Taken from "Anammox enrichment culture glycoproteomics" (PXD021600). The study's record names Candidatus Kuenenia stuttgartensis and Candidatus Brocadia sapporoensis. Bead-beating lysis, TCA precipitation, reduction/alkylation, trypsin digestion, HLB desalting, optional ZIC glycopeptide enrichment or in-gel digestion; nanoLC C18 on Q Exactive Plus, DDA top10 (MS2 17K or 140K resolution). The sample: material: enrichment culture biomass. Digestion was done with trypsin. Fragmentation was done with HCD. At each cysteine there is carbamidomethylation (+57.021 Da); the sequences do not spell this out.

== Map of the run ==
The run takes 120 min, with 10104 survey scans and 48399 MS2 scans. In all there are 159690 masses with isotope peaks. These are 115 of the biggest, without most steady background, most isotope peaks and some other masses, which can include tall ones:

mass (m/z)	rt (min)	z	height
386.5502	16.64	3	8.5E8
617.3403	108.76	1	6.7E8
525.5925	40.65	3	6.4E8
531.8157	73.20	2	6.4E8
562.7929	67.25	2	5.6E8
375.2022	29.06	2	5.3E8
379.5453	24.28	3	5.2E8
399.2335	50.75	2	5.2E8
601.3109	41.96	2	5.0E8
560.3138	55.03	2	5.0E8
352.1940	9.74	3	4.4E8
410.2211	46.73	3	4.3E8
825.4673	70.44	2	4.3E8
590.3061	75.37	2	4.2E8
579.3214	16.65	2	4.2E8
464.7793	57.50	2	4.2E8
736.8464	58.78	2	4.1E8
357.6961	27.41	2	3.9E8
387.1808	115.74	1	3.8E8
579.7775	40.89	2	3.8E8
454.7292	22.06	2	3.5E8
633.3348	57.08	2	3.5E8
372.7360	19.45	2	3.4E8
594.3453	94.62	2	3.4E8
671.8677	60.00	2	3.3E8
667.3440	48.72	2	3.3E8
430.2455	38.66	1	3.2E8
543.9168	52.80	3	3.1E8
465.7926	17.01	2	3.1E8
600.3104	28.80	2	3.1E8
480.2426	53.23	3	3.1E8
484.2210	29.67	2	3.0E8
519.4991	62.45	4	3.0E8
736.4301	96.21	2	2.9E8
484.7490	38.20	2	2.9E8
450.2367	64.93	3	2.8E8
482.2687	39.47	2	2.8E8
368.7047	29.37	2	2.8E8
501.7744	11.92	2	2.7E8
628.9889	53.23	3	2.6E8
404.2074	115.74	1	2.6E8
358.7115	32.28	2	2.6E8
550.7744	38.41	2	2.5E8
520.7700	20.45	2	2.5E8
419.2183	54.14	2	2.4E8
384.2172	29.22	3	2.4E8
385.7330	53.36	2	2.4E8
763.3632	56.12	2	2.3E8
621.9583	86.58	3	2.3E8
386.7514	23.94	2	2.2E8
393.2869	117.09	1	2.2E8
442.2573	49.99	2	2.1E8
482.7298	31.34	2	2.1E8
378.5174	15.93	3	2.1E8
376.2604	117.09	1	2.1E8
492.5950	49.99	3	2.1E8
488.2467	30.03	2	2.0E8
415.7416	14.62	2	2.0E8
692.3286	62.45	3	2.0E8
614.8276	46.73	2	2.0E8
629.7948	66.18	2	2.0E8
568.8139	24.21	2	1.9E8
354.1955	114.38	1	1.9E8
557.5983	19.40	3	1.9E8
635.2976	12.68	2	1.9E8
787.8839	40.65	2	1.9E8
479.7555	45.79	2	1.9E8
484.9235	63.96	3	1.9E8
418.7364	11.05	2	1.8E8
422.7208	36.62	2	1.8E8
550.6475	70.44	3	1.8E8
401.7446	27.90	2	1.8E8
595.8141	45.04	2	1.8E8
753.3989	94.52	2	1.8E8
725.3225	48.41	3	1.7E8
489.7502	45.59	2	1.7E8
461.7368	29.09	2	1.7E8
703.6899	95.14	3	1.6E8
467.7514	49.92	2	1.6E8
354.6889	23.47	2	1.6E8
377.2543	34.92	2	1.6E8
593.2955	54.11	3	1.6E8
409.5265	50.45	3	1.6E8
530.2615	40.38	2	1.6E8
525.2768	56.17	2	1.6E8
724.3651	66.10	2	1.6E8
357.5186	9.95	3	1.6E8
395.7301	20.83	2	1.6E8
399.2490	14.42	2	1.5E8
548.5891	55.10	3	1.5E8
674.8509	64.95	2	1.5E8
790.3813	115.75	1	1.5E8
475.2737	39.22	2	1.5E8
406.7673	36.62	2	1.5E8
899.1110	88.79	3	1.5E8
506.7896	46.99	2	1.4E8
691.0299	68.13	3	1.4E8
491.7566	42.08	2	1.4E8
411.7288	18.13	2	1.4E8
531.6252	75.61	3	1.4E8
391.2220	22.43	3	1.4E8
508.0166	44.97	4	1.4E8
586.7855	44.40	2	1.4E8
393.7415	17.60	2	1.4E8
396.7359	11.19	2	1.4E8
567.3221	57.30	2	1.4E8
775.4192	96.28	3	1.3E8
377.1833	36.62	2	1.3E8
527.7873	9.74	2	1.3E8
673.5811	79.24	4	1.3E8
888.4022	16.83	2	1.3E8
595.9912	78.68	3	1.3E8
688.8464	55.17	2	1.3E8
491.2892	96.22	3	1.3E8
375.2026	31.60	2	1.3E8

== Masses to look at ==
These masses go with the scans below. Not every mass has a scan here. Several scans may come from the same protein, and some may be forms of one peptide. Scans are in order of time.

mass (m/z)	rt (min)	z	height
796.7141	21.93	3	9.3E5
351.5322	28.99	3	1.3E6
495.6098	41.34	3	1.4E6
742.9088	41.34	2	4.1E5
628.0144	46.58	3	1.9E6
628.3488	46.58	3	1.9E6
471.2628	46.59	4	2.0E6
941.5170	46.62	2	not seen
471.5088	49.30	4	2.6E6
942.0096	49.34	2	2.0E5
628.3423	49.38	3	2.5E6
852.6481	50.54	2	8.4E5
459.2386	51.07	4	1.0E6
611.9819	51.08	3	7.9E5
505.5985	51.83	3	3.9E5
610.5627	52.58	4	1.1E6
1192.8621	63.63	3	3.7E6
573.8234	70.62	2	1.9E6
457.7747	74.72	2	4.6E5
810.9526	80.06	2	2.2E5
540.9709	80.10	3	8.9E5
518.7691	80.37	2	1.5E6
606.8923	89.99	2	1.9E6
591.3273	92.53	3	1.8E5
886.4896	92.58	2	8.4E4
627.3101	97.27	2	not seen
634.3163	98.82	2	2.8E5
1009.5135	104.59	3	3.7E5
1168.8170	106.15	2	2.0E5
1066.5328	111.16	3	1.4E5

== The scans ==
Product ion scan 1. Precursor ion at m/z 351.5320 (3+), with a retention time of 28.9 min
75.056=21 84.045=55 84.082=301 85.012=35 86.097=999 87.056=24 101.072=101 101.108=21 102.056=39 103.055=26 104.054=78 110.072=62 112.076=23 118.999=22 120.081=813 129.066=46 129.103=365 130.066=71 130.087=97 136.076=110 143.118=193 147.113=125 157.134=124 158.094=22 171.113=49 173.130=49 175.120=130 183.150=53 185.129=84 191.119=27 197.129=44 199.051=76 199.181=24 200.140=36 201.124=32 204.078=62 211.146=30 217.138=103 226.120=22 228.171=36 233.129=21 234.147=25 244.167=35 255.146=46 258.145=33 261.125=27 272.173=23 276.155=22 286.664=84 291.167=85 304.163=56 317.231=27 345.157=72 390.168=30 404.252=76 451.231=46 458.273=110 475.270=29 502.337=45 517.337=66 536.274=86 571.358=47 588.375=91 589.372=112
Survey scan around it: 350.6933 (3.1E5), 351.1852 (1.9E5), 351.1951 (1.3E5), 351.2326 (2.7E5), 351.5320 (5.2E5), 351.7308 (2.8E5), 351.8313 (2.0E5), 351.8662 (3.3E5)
Annotation:
mz,ion
147.113,y1
276.155,y2
536.274,y4
129.103,y1-H2O
130.087,y1-NH3
258.145,y2-H2O
130.066,y2-NH3 2+
390.168,internal-PYE
84.045,E-H2O immonium
84.082,K-NH3 immonium
86.097,L/I immonium
101.108,K immonium
102.056,E immonium
120.081,F immonium
136.076,Y immonium
First choice: FGIAKPYEK - 90%

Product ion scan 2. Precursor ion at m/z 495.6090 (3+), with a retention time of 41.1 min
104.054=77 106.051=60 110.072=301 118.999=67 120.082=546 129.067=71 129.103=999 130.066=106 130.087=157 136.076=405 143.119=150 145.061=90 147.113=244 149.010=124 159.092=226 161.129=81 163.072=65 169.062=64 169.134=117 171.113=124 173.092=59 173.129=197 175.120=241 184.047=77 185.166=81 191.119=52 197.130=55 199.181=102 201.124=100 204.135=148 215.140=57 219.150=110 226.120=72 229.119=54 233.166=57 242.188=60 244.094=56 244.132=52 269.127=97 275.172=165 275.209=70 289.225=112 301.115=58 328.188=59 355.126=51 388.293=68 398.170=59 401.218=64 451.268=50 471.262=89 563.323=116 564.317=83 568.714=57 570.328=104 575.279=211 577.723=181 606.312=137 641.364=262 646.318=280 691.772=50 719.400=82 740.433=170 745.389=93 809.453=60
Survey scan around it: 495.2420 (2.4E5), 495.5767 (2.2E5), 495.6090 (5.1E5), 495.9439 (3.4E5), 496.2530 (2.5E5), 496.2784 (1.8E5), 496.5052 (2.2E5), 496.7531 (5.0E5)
Annotation:
mz,ion
147.113,y1
204.135,y2
275.172,y3
575.279,y6
646.318,y7
745.389,y8
471.262,b4
570.328,b5
641.364,b6
740.433,b7
129.103,y1-H2O
130.087,y1-NH3
226.120,b2-NH3
301.115,internal-GNE
328.188,internal-DIV
First choice: KNDIVAVVAGNEAGK - 99%

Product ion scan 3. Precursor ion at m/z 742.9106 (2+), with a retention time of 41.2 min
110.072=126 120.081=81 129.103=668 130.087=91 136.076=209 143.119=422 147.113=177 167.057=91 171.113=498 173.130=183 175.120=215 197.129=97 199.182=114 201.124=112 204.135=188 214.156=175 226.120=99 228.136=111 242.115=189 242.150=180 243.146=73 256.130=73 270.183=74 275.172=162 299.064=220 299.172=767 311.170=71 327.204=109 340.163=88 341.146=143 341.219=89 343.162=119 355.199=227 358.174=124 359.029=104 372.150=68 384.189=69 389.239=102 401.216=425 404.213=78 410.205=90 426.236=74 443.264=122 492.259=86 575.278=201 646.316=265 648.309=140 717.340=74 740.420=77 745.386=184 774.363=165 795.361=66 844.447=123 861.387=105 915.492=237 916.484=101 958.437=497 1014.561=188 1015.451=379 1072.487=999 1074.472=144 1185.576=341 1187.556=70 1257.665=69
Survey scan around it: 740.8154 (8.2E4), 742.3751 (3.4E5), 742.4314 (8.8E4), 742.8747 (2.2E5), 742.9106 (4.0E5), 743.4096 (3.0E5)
The same neutral mass as scan 2, at another charge and at about the same time. The peaks in common include scan 2's y1, y2, y3, y6, y7 and y8.
Annotation:
mz,ion
147.113,y1
204.135,y2
275.172,y3
404.213,y4
575.278,y6
646.316,y7
745.386,y8
844.447,y9
915.492,y10
1014.561,y11
243.146,b2
358.174,b3
129.103,y1-H2O
130.087,y1-NH3
226.120,b2-NH3
340.163,b3-H2O
341.146,b3-NH3
228.136,internal-VAG
270.183,internal-VAV
327.204,internal-VVAG
341.219,internal-AVVA
343.162,internal-NDI
372.150,internal-AGNE
First choice: KNDIVAVVAGNEAGK - 99%
Probably co-isolated: AVQLGGPSGGCVPER, 2+, precursor 742.37. Ions: b2 171.113, y1 175.120, b3 299.172, y3 401.216, y6 717.340, y7 774.363, y8 861.387, y11 1072.487, y12 1185.576

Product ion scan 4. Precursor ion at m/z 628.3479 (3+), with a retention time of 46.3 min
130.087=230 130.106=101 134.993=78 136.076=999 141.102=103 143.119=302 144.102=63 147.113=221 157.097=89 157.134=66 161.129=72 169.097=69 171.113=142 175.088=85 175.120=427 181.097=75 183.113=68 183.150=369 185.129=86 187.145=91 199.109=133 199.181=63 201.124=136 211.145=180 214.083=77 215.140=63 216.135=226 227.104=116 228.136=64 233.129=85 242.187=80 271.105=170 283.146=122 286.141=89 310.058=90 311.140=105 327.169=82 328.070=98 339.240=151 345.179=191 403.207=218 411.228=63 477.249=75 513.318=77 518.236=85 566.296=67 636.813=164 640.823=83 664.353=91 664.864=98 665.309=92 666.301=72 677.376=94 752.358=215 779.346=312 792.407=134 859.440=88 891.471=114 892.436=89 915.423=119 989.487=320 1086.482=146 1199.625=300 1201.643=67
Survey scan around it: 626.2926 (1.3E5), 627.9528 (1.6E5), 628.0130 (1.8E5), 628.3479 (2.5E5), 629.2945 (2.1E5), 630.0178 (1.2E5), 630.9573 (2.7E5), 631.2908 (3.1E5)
Annotation:
mz,ion
175.120,y1
403.207,y3
518.236,y4
665.309,y5
779.346,y6
892.436,y7
989.487,y8
1199.625,y10
216.135,b2
345.179,b3
199.109,b2-NH3
327.169,b3-H2O
339.240,internal-PIK
First choice: SKEPIKPIPINFDNNR at M+1 - 99%

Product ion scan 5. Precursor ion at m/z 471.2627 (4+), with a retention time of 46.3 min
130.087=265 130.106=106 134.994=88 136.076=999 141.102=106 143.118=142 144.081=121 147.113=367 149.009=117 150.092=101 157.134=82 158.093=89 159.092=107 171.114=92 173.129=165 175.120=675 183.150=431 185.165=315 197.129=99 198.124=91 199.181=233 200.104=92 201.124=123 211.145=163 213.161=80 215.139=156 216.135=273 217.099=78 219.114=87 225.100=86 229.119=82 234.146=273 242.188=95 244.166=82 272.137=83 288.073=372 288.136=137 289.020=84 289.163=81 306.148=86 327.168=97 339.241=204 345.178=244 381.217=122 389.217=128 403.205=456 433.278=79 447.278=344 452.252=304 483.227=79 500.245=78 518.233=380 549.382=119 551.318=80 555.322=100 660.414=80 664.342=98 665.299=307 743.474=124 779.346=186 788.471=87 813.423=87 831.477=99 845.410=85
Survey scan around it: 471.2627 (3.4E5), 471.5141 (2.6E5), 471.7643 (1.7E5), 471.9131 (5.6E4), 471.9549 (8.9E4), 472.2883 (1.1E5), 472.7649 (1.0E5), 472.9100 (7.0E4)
Annotation:
mz,ion
175.120,y1
289.163,y2
403.205,y3
518.233,y4
665.299,y5
779.346,y6
216.135,b2
345.178,b3
447.278,b8 2+
158.093,y1-NH3
272.137,y2-NH3
198.124,b2-H2O
327.168,b3-H2O
339.241,internal-PIK
549.382,internal-PIKPI
First choice: SKEPIKPIPINFDNNR - 99%

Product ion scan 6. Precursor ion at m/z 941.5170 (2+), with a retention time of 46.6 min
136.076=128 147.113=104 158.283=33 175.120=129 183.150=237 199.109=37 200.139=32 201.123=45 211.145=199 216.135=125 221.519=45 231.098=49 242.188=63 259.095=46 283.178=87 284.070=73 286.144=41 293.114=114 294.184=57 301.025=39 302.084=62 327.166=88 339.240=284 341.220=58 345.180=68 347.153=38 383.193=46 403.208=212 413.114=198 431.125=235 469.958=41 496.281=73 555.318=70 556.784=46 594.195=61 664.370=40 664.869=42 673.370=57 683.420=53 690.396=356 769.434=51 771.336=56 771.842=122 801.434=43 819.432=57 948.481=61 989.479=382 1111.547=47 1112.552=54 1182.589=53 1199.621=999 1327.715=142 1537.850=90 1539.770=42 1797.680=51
Same neutral mass as scan 5, at another charge and at about the same time. Recurring here: that scan's b2, b3, y1 and y3.
Annotation:
mz,ion
175.120,y1
403.208,y3
989.479,y8
1199.621,y10
1327.715,y11
664.370,y11 2+
1537.850,y13
769.434,y13 2+
216.135,b2
345.180,b3
555.318,b5
683.420,b6
1182.589,y10-NH3
199.109,b2-NH3
327.166,b3-H2O
183.150,internal-PI-CO
211.145,internal-PI
242.188,internal-IK
339.240,internal-PIK
664.869,y11 2+ isotope
First choice: SKEPIKPIPINFDNNR - 90%

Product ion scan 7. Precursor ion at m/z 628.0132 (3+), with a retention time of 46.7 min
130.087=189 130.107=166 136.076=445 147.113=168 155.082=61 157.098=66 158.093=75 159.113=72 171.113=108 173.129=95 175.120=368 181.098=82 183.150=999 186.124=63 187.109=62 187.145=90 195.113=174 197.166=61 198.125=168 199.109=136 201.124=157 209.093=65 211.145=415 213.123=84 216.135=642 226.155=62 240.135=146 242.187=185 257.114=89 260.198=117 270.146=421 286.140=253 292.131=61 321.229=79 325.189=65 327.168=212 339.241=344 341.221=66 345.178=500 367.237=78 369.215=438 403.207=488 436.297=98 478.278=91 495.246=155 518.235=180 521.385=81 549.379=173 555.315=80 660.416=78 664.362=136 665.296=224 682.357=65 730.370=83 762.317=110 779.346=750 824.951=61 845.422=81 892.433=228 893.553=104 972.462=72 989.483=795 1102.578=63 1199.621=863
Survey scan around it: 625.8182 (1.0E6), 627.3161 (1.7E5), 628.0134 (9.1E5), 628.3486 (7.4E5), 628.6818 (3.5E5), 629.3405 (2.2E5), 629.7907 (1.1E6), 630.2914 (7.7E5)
The same neutral mass as scan 6, in a different charge state and at about the same time. Shared peaks include that scan's b2, b3, b5, y1, y3, y8, y10 and y11 2+.
Annotation:
mz,ion
175.120,y1
403.207,y3
518.235,y4
665.296,y5
779.346,y6
892.433,y7
989.483,y8
495.246,y8 2+
1102.578,y9
1199.621,y10
664.362,y11 2+
216.135,b2
345.178,b3
555.315,b5
893.553,b8
158.093,y1-NH3
762.317,y6-NH3
972.462,y8-NH3
824.951,y14-H2O 2+
198.125,b2-H2O
199.109,b2-NH3
327.168,b3-H2O
183.150,internal-PI-CO
211.145,internal-PI
226.155,internal-KP
242.187,internal-IK
325.189,internal-PIN
339.241,internal-PIK
436.297,internal-PIKP
549.379,internal-PIKPI
First choice: SKEPIKPIPINFDNNR - 99%

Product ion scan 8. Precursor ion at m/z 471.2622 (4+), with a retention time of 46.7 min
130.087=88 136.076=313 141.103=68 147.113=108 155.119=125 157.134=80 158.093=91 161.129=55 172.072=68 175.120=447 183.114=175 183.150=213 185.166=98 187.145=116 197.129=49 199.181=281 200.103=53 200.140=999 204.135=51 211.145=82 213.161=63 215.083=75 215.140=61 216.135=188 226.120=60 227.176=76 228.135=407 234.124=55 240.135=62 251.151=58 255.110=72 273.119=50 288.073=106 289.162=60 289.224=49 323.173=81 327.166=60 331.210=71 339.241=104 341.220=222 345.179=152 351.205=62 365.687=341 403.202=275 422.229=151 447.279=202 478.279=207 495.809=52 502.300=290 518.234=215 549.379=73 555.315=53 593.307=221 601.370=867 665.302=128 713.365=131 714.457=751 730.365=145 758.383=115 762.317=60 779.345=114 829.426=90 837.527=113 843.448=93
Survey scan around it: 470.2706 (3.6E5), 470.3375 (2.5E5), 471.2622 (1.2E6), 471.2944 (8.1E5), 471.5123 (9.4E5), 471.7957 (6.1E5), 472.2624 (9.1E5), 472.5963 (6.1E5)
Same neutral mass as scan 6, in a different charge state and at about the same time. Recurring here: that scan's b2, b3, b5, y1 and y3.
Annotation:
mz,ion
175.120,y1
289.162,y2
403.202,y3
518.234,y4
665.302,y5
779.345,y6
216.135,b2
345.179,b3
555.315,b5
447.279,b8 2+
495.809,b9 2+
158.093,y1-NH3
762.317,y6-NH3
327.166,b3-H2O
339.241,internal-PIK
549.379,internal-PIKPI
First choice: SKEPIKPIPINFDNNR - 99%
Probably co-isolated: NLIVVVER, 2+, precursor 471.29. Ions: b2 228.135, b3 341.220, y4 502.300, y5 601.370, y6 714.457

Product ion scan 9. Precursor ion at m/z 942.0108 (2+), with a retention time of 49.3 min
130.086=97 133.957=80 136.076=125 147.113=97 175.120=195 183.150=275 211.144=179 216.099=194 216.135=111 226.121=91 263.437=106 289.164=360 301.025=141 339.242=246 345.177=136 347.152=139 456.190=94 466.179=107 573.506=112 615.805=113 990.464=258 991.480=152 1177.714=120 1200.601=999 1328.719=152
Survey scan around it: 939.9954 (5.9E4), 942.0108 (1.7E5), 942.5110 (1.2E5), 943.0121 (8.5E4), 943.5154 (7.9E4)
Annotation:
mz,ion
175.120,y1
289.164,y2
990.464,y8
1200.601,y10
216.135,b2
345.177,b3
183.150,internal-PI-CO
211.144,internal-PI
339.242,internal-PIK
First choice: SKEPIKPIPINFDDNR - 85%

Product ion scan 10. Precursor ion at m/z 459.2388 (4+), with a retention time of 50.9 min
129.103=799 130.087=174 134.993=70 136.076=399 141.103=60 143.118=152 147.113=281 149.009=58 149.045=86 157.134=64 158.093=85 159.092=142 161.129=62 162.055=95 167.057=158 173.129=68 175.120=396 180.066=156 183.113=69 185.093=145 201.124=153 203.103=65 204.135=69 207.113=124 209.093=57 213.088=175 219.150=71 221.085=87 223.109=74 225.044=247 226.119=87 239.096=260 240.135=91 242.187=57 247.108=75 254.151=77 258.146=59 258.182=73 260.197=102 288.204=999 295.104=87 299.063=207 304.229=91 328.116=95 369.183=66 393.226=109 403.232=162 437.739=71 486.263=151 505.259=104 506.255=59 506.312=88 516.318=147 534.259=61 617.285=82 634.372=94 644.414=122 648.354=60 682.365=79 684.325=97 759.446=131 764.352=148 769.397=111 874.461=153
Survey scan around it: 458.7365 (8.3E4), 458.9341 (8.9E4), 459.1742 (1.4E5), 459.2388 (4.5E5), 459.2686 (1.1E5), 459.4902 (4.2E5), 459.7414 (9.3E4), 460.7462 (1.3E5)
Annotation:
mz,ion
175.120,y1
288.204,y2
403.232,y3
516.318,y4
644.414,y5
759.446,y6
874.461,y7
437.739,y7 2+
486.263,y8 2+
617.285,b5
764.352,b6
158.093,y1-NH3
213.088,b2-H2O
203.103,a2
328.116,internal-PDD
534.259,internal-KEEF
684.325,internal-PDDKID
First choice: TEKEEFVPDDKIDLR - 99%

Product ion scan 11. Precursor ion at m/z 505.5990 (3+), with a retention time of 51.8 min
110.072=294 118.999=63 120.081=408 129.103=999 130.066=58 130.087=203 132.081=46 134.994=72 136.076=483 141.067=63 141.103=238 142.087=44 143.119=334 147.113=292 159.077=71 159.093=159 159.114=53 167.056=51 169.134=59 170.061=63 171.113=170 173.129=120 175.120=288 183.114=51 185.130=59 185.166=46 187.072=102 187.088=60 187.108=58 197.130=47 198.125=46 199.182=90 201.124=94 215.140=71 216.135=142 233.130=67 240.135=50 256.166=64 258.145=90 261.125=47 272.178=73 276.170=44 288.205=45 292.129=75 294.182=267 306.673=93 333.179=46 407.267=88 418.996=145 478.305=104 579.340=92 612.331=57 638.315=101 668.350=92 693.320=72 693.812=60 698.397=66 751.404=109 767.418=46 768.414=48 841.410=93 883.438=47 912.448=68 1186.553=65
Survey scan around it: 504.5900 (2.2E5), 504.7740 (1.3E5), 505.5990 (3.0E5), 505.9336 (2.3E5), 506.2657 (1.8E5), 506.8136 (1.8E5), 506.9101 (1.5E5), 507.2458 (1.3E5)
Annotation:
mz,ion
147.113,y1
294.182,y2
407.267,y3
478.305,y4
201.124,b2
129.103,y1-H2O
130.087,y1-NH3
276.170,y2-H2O
183.114,b2-H2O
173.129,a2
292.129,internal-GYA
120.081,F immonium
136.076,Y immonium
First choice: ISKTEEEGYALFK - 99%

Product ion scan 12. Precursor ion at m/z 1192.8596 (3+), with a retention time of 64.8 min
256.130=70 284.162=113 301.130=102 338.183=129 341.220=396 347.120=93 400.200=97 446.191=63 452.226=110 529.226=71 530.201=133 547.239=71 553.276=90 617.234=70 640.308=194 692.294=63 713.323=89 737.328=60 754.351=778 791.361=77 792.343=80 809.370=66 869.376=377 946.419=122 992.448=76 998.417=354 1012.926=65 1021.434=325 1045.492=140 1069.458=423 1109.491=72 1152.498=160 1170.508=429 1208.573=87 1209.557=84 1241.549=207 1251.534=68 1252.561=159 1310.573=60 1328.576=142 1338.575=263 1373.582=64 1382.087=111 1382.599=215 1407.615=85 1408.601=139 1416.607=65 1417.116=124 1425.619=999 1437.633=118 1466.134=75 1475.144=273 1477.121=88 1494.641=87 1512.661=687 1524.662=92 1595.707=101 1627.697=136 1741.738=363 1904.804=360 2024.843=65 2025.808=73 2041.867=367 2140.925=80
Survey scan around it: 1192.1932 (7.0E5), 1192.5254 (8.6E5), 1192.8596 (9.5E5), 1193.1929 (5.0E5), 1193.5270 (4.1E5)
Annotation: none made
First choice: unassigned

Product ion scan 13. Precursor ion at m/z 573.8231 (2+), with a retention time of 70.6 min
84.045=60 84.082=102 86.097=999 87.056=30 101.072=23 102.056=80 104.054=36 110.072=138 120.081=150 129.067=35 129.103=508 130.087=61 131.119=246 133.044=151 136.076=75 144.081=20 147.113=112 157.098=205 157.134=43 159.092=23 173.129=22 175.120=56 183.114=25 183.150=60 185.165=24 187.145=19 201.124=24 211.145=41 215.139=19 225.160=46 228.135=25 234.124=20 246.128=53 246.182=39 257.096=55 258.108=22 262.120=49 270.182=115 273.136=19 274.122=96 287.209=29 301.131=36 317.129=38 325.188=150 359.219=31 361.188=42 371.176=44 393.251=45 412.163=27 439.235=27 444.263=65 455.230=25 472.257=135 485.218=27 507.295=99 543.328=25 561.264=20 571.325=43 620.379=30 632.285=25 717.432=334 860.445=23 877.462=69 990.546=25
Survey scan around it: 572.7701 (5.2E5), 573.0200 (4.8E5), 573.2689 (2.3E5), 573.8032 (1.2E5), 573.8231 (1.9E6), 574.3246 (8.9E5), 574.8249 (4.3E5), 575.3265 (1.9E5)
Annotation:
mz,ion
147.113,y1
246.182,y2
393.251,y3
507.295,y4
620.379,y5
717.432,y6
359.219,y6 2+
877.462,y7
439.235,y7 2+
990.546,y8
157.098,b2
270.182,b3
130.087,y1-NH3
129.103,a2
183.150,internal-PI-CO
211.145,internal-PI
228.135,internal-IN
234.124,internal-NF-CO
246.128,internal-LC-CO
262.120,internal-NF
274.122,internal-LC
325.188,internal-PIN
361.188,internal-NFV
371.176,internal-LCP
472.257,internal-PINF
485.218,internal-CPIN
571.325,internal-PINFV
84.082,K-NH3 immonium
86.097,L/I immonium
87.056,N immonium
120.081,F immonium
133.044,C(cam) immonium
First choice: GVLCPINFVK - 99%

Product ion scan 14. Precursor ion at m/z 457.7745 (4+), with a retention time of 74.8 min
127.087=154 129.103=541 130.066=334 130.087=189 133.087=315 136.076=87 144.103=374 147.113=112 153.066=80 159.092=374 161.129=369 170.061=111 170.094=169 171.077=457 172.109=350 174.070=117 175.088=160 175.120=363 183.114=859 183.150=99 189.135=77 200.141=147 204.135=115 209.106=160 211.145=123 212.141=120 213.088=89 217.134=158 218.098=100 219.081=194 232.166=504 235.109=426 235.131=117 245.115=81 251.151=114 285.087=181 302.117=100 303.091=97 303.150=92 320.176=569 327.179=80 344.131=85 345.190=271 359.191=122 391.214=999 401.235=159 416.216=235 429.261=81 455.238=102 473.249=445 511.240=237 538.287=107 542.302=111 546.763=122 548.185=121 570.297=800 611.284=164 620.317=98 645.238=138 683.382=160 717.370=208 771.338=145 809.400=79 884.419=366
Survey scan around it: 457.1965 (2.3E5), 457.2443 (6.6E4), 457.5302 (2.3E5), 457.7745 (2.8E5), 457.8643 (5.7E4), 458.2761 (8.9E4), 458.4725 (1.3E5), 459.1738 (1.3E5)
Annotation: none made
First choice: unassigned

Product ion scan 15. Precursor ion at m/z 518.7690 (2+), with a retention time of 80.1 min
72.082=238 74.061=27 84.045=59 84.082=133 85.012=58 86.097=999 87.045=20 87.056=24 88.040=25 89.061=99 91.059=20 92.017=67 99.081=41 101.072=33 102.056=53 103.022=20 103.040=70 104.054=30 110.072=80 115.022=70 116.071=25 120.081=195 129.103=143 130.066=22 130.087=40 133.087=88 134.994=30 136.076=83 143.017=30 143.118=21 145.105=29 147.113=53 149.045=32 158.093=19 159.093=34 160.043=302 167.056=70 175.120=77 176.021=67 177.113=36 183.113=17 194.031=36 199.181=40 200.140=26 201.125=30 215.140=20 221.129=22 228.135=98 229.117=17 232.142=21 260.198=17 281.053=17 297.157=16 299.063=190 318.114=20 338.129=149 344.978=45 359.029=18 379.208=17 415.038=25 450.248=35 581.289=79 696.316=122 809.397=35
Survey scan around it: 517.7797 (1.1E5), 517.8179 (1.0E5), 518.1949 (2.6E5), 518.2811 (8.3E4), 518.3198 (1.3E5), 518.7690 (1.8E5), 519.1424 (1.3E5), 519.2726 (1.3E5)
Annotation:
mz,ion
175.120,y1
232.142,y2
379.208,y3
450.248,y4
581.289,y5
696.316,y6
809.397,y7
228.135,b3
158.093,y1-NH3
87.056,a2
200.140,a3
318.114,internal-DMA
86.097,L/I immonium
88.040,D immonium
104.054,M immonium
120.081,F immonium
First choice: GGLIDMAFGR - 95%

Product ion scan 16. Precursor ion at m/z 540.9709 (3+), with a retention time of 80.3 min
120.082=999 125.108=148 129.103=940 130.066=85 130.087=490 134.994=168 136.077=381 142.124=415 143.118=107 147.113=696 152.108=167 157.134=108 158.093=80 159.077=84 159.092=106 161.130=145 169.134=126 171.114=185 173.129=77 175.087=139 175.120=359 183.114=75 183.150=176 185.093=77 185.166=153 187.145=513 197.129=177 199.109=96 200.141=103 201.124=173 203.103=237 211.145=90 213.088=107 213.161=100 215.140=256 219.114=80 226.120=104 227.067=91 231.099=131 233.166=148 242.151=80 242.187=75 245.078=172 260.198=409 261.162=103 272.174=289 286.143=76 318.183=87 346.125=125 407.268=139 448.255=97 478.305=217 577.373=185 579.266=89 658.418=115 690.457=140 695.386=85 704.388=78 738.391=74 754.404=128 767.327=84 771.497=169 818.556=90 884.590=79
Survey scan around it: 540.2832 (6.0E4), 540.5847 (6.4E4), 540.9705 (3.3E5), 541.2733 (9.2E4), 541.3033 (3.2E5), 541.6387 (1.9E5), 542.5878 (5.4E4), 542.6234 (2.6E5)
Annotation:
mz,ion
147.113,y1
260.198,y2
407.268,y3
478.305,y4
577.373,y5
690.457,y6
818.556,y7
754.404,y13 2+
215.140,b2
129.103,y1-H2O
130.087,y1-NH3
242.187,y2-H2O
197.129,b2-H2O
187.145,a2
318.183,internal-VAF
346.125,internal-TED
120.082,F immonium
First choice: LTEDETNKIVAFLK - 99%

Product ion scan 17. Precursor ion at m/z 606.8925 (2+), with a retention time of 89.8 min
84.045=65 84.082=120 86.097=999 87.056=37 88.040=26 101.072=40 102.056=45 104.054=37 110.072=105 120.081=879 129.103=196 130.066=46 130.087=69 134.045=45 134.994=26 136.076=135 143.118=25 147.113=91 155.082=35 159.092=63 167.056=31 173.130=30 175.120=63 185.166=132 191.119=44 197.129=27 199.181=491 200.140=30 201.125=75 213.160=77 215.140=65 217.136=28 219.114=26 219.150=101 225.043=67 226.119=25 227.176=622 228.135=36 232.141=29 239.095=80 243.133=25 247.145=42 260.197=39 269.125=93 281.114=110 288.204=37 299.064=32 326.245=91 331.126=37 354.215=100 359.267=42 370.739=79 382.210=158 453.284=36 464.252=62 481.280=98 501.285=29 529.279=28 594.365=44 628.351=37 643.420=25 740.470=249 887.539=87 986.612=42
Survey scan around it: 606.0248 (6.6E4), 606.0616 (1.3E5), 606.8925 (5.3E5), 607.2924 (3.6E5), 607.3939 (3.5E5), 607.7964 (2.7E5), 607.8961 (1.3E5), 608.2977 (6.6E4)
Annotation:
mz,ion
147.113,y1
260.197,y2
359.267,y3
643.420,y6
740.470,y7
370.739,y7 2+
887.539,y8
986.612,y9
227.176,b2
326.245,b3
129.103,y1-H2O
130.087,y1-NH3
199.181,a2
155.082,internal-PG
185.166,internal-LV-CO
200.140,internal-NI-CO
213.160,internal-LV
219.150,internal-VF-CO
228.135,internal-NI
247.145,internal-VF
269.125,internal-PGN
382.210,internal-PGNI
481.280,internal-PGNIV
594.365,internal-PGNIVL
84.082,K-NH3 immonium
86.097,L/I immonium
87.056,N immonium
120.081,F immonium
First choice: ILVFPGNIVLK - 99%

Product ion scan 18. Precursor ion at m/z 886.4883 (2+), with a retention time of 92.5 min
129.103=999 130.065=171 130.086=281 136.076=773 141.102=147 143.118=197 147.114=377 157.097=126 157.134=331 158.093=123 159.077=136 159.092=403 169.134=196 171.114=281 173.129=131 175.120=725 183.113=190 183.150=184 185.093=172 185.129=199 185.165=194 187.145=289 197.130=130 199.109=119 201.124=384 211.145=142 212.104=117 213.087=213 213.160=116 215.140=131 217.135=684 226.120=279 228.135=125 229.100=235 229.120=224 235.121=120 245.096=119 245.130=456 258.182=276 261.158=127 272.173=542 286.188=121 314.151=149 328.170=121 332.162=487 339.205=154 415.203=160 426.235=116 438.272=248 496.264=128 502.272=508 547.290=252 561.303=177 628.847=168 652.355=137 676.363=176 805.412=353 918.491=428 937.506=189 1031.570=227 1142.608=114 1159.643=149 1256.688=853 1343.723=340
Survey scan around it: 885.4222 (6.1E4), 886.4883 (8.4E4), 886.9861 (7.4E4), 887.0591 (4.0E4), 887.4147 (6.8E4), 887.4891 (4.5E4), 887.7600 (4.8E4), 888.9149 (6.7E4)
Annotation:
mz,ion
175.120,y1
676.363,y6
805.412,y7
918.491,y8
1031.570,y9
1159.643,y10
1256.688,y11
628.847,y11 2+
1343.723,y12
185.129,b2
158.093,y1-NH3
1142.608,y10-NH3
157.134,a2
314.151,internal-PFS-H2O
332.162,internal-PFS
339.205,internal-PQL
426.235,internal-SPQL
First choice: ALPFSPQLIETEATVR - 99%

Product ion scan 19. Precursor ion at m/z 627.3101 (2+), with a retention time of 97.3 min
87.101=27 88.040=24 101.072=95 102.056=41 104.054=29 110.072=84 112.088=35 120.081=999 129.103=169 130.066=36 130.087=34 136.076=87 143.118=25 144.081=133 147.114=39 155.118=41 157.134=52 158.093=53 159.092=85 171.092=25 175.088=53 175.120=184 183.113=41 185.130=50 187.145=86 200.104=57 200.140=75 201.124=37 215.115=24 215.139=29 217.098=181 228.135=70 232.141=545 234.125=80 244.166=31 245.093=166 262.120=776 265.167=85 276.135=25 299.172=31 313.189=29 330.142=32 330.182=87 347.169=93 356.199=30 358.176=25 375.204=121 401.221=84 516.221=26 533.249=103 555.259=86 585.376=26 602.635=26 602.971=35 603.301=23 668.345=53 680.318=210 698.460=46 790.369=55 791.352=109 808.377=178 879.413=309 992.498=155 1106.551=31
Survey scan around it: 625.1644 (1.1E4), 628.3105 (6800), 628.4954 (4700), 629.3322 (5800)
Annotation:
mz,ion
175.120,y1
232.141,y2
347.169,y3
533.249,y4
680.318,y5
808.377,y6
879.413,y7
992.498,y8
1106.551,y9
262.120,b2
375.204,b3
158.093,y1-NH3
215.115,y2-NH3
330.142,y3-NH3
516.221,y4-NH3
790.369,y6-H2O
791.352,y6-NH3
245.093,b2-NH3
358.176,b3-NH3
234.125,a2
157.134,internal-LA-CO
185.130,internal-LA
200.104,internal-AQ
200.140,internal-NL-CO
228.135,internal-NL
276.135,internal-QF
299.172,internal-NLA
313.189,internal-LAQ
88.040,D immonium
101.072,Q immonium
112.088,R-NH3 immonium
120.081,F immonium
159.092,W immonium
First choice: FNLAQFWDGR - 99%

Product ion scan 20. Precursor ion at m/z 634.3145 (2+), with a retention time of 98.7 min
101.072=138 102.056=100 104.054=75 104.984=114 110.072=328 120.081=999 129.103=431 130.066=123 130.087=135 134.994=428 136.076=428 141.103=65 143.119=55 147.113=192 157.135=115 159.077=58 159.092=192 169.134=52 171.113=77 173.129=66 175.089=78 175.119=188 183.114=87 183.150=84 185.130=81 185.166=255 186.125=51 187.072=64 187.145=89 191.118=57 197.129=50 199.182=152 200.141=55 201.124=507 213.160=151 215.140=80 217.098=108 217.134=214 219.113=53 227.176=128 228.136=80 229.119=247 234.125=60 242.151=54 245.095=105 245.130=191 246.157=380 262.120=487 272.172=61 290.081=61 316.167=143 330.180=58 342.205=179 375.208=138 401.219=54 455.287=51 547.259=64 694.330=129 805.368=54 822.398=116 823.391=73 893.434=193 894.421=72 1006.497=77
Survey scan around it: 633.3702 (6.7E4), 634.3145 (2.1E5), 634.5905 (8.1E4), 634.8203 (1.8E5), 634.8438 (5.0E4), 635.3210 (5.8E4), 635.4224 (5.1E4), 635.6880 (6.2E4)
Against scan 19, this peptide measures about 14.01 Da heavier. The peaks in common include scan 19's b2 and b3. Moved by the same mass: that scan's y2 to 246.157, y4 to 547.259, y5 to 694.330, y6 to 822.398, y7 to 893.434.
Annotation:
mz,ion
246.157,y2
547.259,y4
694.330,y5
822.398,y6
893.434,y7
1006.497,y8
262.120,b2
375.208,b3
805.368,y6-NH3
245.095,b2-NH3
234.125,a2
101.072,Q immonium
120.081,F immonium
159.092,W immonium
First choice: FNLAQFWDGR[Methyl] - 50%; alternatively FNLAQFWD[Methyl]GR - 10%

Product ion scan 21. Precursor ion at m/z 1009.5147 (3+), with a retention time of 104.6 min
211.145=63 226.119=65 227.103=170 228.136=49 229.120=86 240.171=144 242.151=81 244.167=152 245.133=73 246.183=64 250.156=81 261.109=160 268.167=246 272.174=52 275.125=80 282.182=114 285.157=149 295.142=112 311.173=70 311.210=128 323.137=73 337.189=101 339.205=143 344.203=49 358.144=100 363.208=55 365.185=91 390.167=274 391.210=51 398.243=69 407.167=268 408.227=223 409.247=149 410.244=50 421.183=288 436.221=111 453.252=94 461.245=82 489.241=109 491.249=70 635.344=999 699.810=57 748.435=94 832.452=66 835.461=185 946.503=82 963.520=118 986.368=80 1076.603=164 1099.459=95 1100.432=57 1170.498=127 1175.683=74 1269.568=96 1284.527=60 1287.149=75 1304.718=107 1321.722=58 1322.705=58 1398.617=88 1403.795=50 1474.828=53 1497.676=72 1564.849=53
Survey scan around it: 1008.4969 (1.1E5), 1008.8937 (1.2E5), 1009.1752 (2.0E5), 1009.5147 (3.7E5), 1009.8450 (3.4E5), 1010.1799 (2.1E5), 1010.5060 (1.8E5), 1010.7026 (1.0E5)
Annotation:
mz,ion
246.183,y2
409.247,y3
635.344,y5
748.435,y6
835.461,y7
963.520,y8
1076.603,y9
1175.683,y10
1304.718,y11
1403.795,y12
1474.828,y13
1287.149,y23 2+
268.167,b3
339.205,b4
453.252,b5
946.503,y8-NH3
250.156,b3-H2O
436.221,b5-NH3
240.171,a3
311.210,a4
211.145,internal-PI
227.103,internal-PE
229.120,internal-DL
242.151,internal-LQ
282.182,internal-PIA
358.144,internal-PME
390.167,internal-PEY
489.241,internal-PEYV
First choice: GPIANPMEMASSHDLAVEVLQSIPEYVK at M+1 - 99%

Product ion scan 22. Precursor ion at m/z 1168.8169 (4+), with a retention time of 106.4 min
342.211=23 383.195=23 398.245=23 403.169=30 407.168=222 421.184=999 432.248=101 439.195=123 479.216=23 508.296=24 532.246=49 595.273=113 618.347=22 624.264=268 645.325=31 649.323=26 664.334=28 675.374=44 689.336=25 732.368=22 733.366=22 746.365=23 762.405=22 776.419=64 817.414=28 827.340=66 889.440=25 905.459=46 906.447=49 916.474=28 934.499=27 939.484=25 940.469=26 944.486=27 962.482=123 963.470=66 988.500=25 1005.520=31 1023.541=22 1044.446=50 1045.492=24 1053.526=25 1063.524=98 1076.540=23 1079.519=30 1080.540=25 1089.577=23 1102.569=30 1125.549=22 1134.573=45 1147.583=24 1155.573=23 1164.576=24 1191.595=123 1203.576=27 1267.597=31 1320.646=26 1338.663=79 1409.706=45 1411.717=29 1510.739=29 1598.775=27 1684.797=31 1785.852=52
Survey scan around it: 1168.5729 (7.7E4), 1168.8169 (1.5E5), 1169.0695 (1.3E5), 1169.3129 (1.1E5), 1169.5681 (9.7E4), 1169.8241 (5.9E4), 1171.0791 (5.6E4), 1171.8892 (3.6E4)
Annotation: none made
First choice: not identified

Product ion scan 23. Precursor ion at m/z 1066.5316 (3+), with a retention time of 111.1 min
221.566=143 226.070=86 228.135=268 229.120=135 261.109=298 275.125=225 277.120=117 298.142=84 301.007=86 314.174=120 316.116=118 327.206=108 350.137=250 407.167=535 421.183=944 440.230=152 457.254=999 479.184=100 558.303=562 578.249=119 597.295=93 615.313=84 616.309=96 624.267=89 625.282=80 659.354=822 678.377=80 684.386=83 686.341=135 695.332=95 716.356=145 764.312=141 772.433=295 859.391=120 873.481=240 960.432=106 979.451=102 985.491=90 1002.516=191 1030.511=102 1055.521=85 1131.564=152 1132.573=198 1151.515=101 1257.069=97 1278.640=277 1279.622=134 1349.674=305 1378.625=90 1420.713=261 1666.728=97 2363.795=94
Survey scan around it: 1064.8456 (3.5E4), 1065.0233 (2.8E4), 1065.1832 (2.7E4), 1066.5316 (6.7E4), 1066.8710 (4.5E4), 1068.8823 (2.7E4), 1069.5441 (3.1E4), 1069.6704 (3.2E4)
Annotation:
mz,ion
457.254,y4
558.303,y5
659.354,y6
772.433,y7
873.481,y8
1002.516,y9
1131.564,y10
1278.640,y11
1349.674,y12
1420.713,y13
229.120,b2
578.249,b5
764.312,b7
440.230,y4-NH3
985.491,y9-NH3
859.391,b8-H2O
960.432,b9-H2O
277.120,internal-FE
316.116,internal-GEE
327.206,internal-AIAA
350.137,internal-YGE
1132.573,y10 isotope
First choice: EVYGEEGITIDTVADAIAAFEETLTTPNAR at M+1 - 90%

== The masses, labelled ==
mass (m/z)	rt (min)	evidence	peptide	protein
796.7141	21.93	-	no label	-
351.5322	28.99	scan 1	FGIAKPYEK	yhjA
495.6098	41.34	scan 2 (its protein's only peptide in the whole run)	KNDIVAVVAGNEAGK	rplX (rests on one peptide)
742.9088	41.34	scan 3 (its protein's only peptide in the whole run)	KNDIVAVVAGNEAGK	rplX (rests on one peptide)
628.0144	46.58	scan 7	SKEPIKPIPINFDNNR	yhjA
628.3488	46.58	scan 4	SKEPIKPIPINFDNNR at M+1	yhjA
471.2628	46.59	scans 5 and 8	SKEPIKPIPINFDNNR	yhjA
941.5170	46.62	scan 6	SKEPIKPIPINFDNNR	yhjA
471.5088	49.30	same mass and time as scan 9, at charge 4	SKEPIKPIPINFDDNR	ccpA
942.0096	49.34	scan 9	SKEPIKPIPINFDDNR	ccpA
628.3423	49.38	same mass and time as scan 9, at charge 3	SKEPIKPIPINFDDNR	ccpA
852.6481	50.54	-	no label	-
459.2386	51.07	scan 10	TEKEEFVPDDKIDLR	SirA
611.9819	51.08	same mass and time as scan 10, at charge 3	TEKEEFVPDDKIDLR	SirA
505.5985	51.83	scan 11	ISKTEEEGYALFK	yhjA
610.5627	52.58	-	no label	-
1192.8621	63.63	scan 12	no label	-
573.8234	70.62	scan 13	GVLCPINFVK	SirA
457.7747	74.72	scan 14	no label	-
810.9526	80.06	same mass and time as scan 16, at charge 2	LTEDETNKIVAFLK	yhjA
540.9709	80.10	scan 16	LTEDETNKIVAFLK	yhjA
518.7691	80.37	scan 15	GGLIDMAFGR	yhjA
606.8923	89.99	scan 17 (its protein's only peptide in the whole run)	ILVFPGNIVLK	Retropepsin-like aspartic endopeptidase domain-containing protein (Q1Q3D4) (rests on one peptide)
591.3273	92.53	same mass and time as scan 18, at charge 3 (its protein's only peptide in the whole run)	ALPFSPQLIETEATVR	RnfC Barrel sandwich hybrid domain-containing protein (Q1Q1L4) (rests on one peptide)
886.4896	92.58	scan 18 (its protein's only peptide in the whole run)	ALPFSPQLIETEATVR	RnfC Barrel sandwich hybrid domain-containing protein (Q1Q1L4) (rests on one peptide)
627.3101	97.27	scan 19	FNLAQFWDGR	yhjA
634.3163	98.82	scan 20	FNLAQFWDGR[Methyl] (uncertain)	yhjA, if the peptide is right
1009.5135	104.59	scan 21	GPIANPMEMASSHDLAVEVLQSIPEYVK at M+1	yhjA
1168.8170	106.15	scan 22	no label	-
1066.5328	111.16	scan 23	EVYGEEGITIDTVADAIAAFEETLTTPNAR at M+1	yhjA

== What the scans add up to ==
- Scans 1, 4, 5, 6, 7, 8, 11, 15, 16, 19, 21 and 23: 8 peptides of Cytochrome c551 peroxidase (yhjA, Q1PZY5, Kuenenia stuttgartiensis). These scans cover residues 29-38, 45-60, 120-129, 139-166, 170-199, 210-222, 243-251 and 310-323 of its 350 residues. Scan 20 may belong here too.
- Scans 10 and 13: 2 peptides of Putative sulfur carrier protein (SirA, Q1Q5P3, Kuenenia stuttgartiensis). These scans cover residues 2-26 of its 81 residues.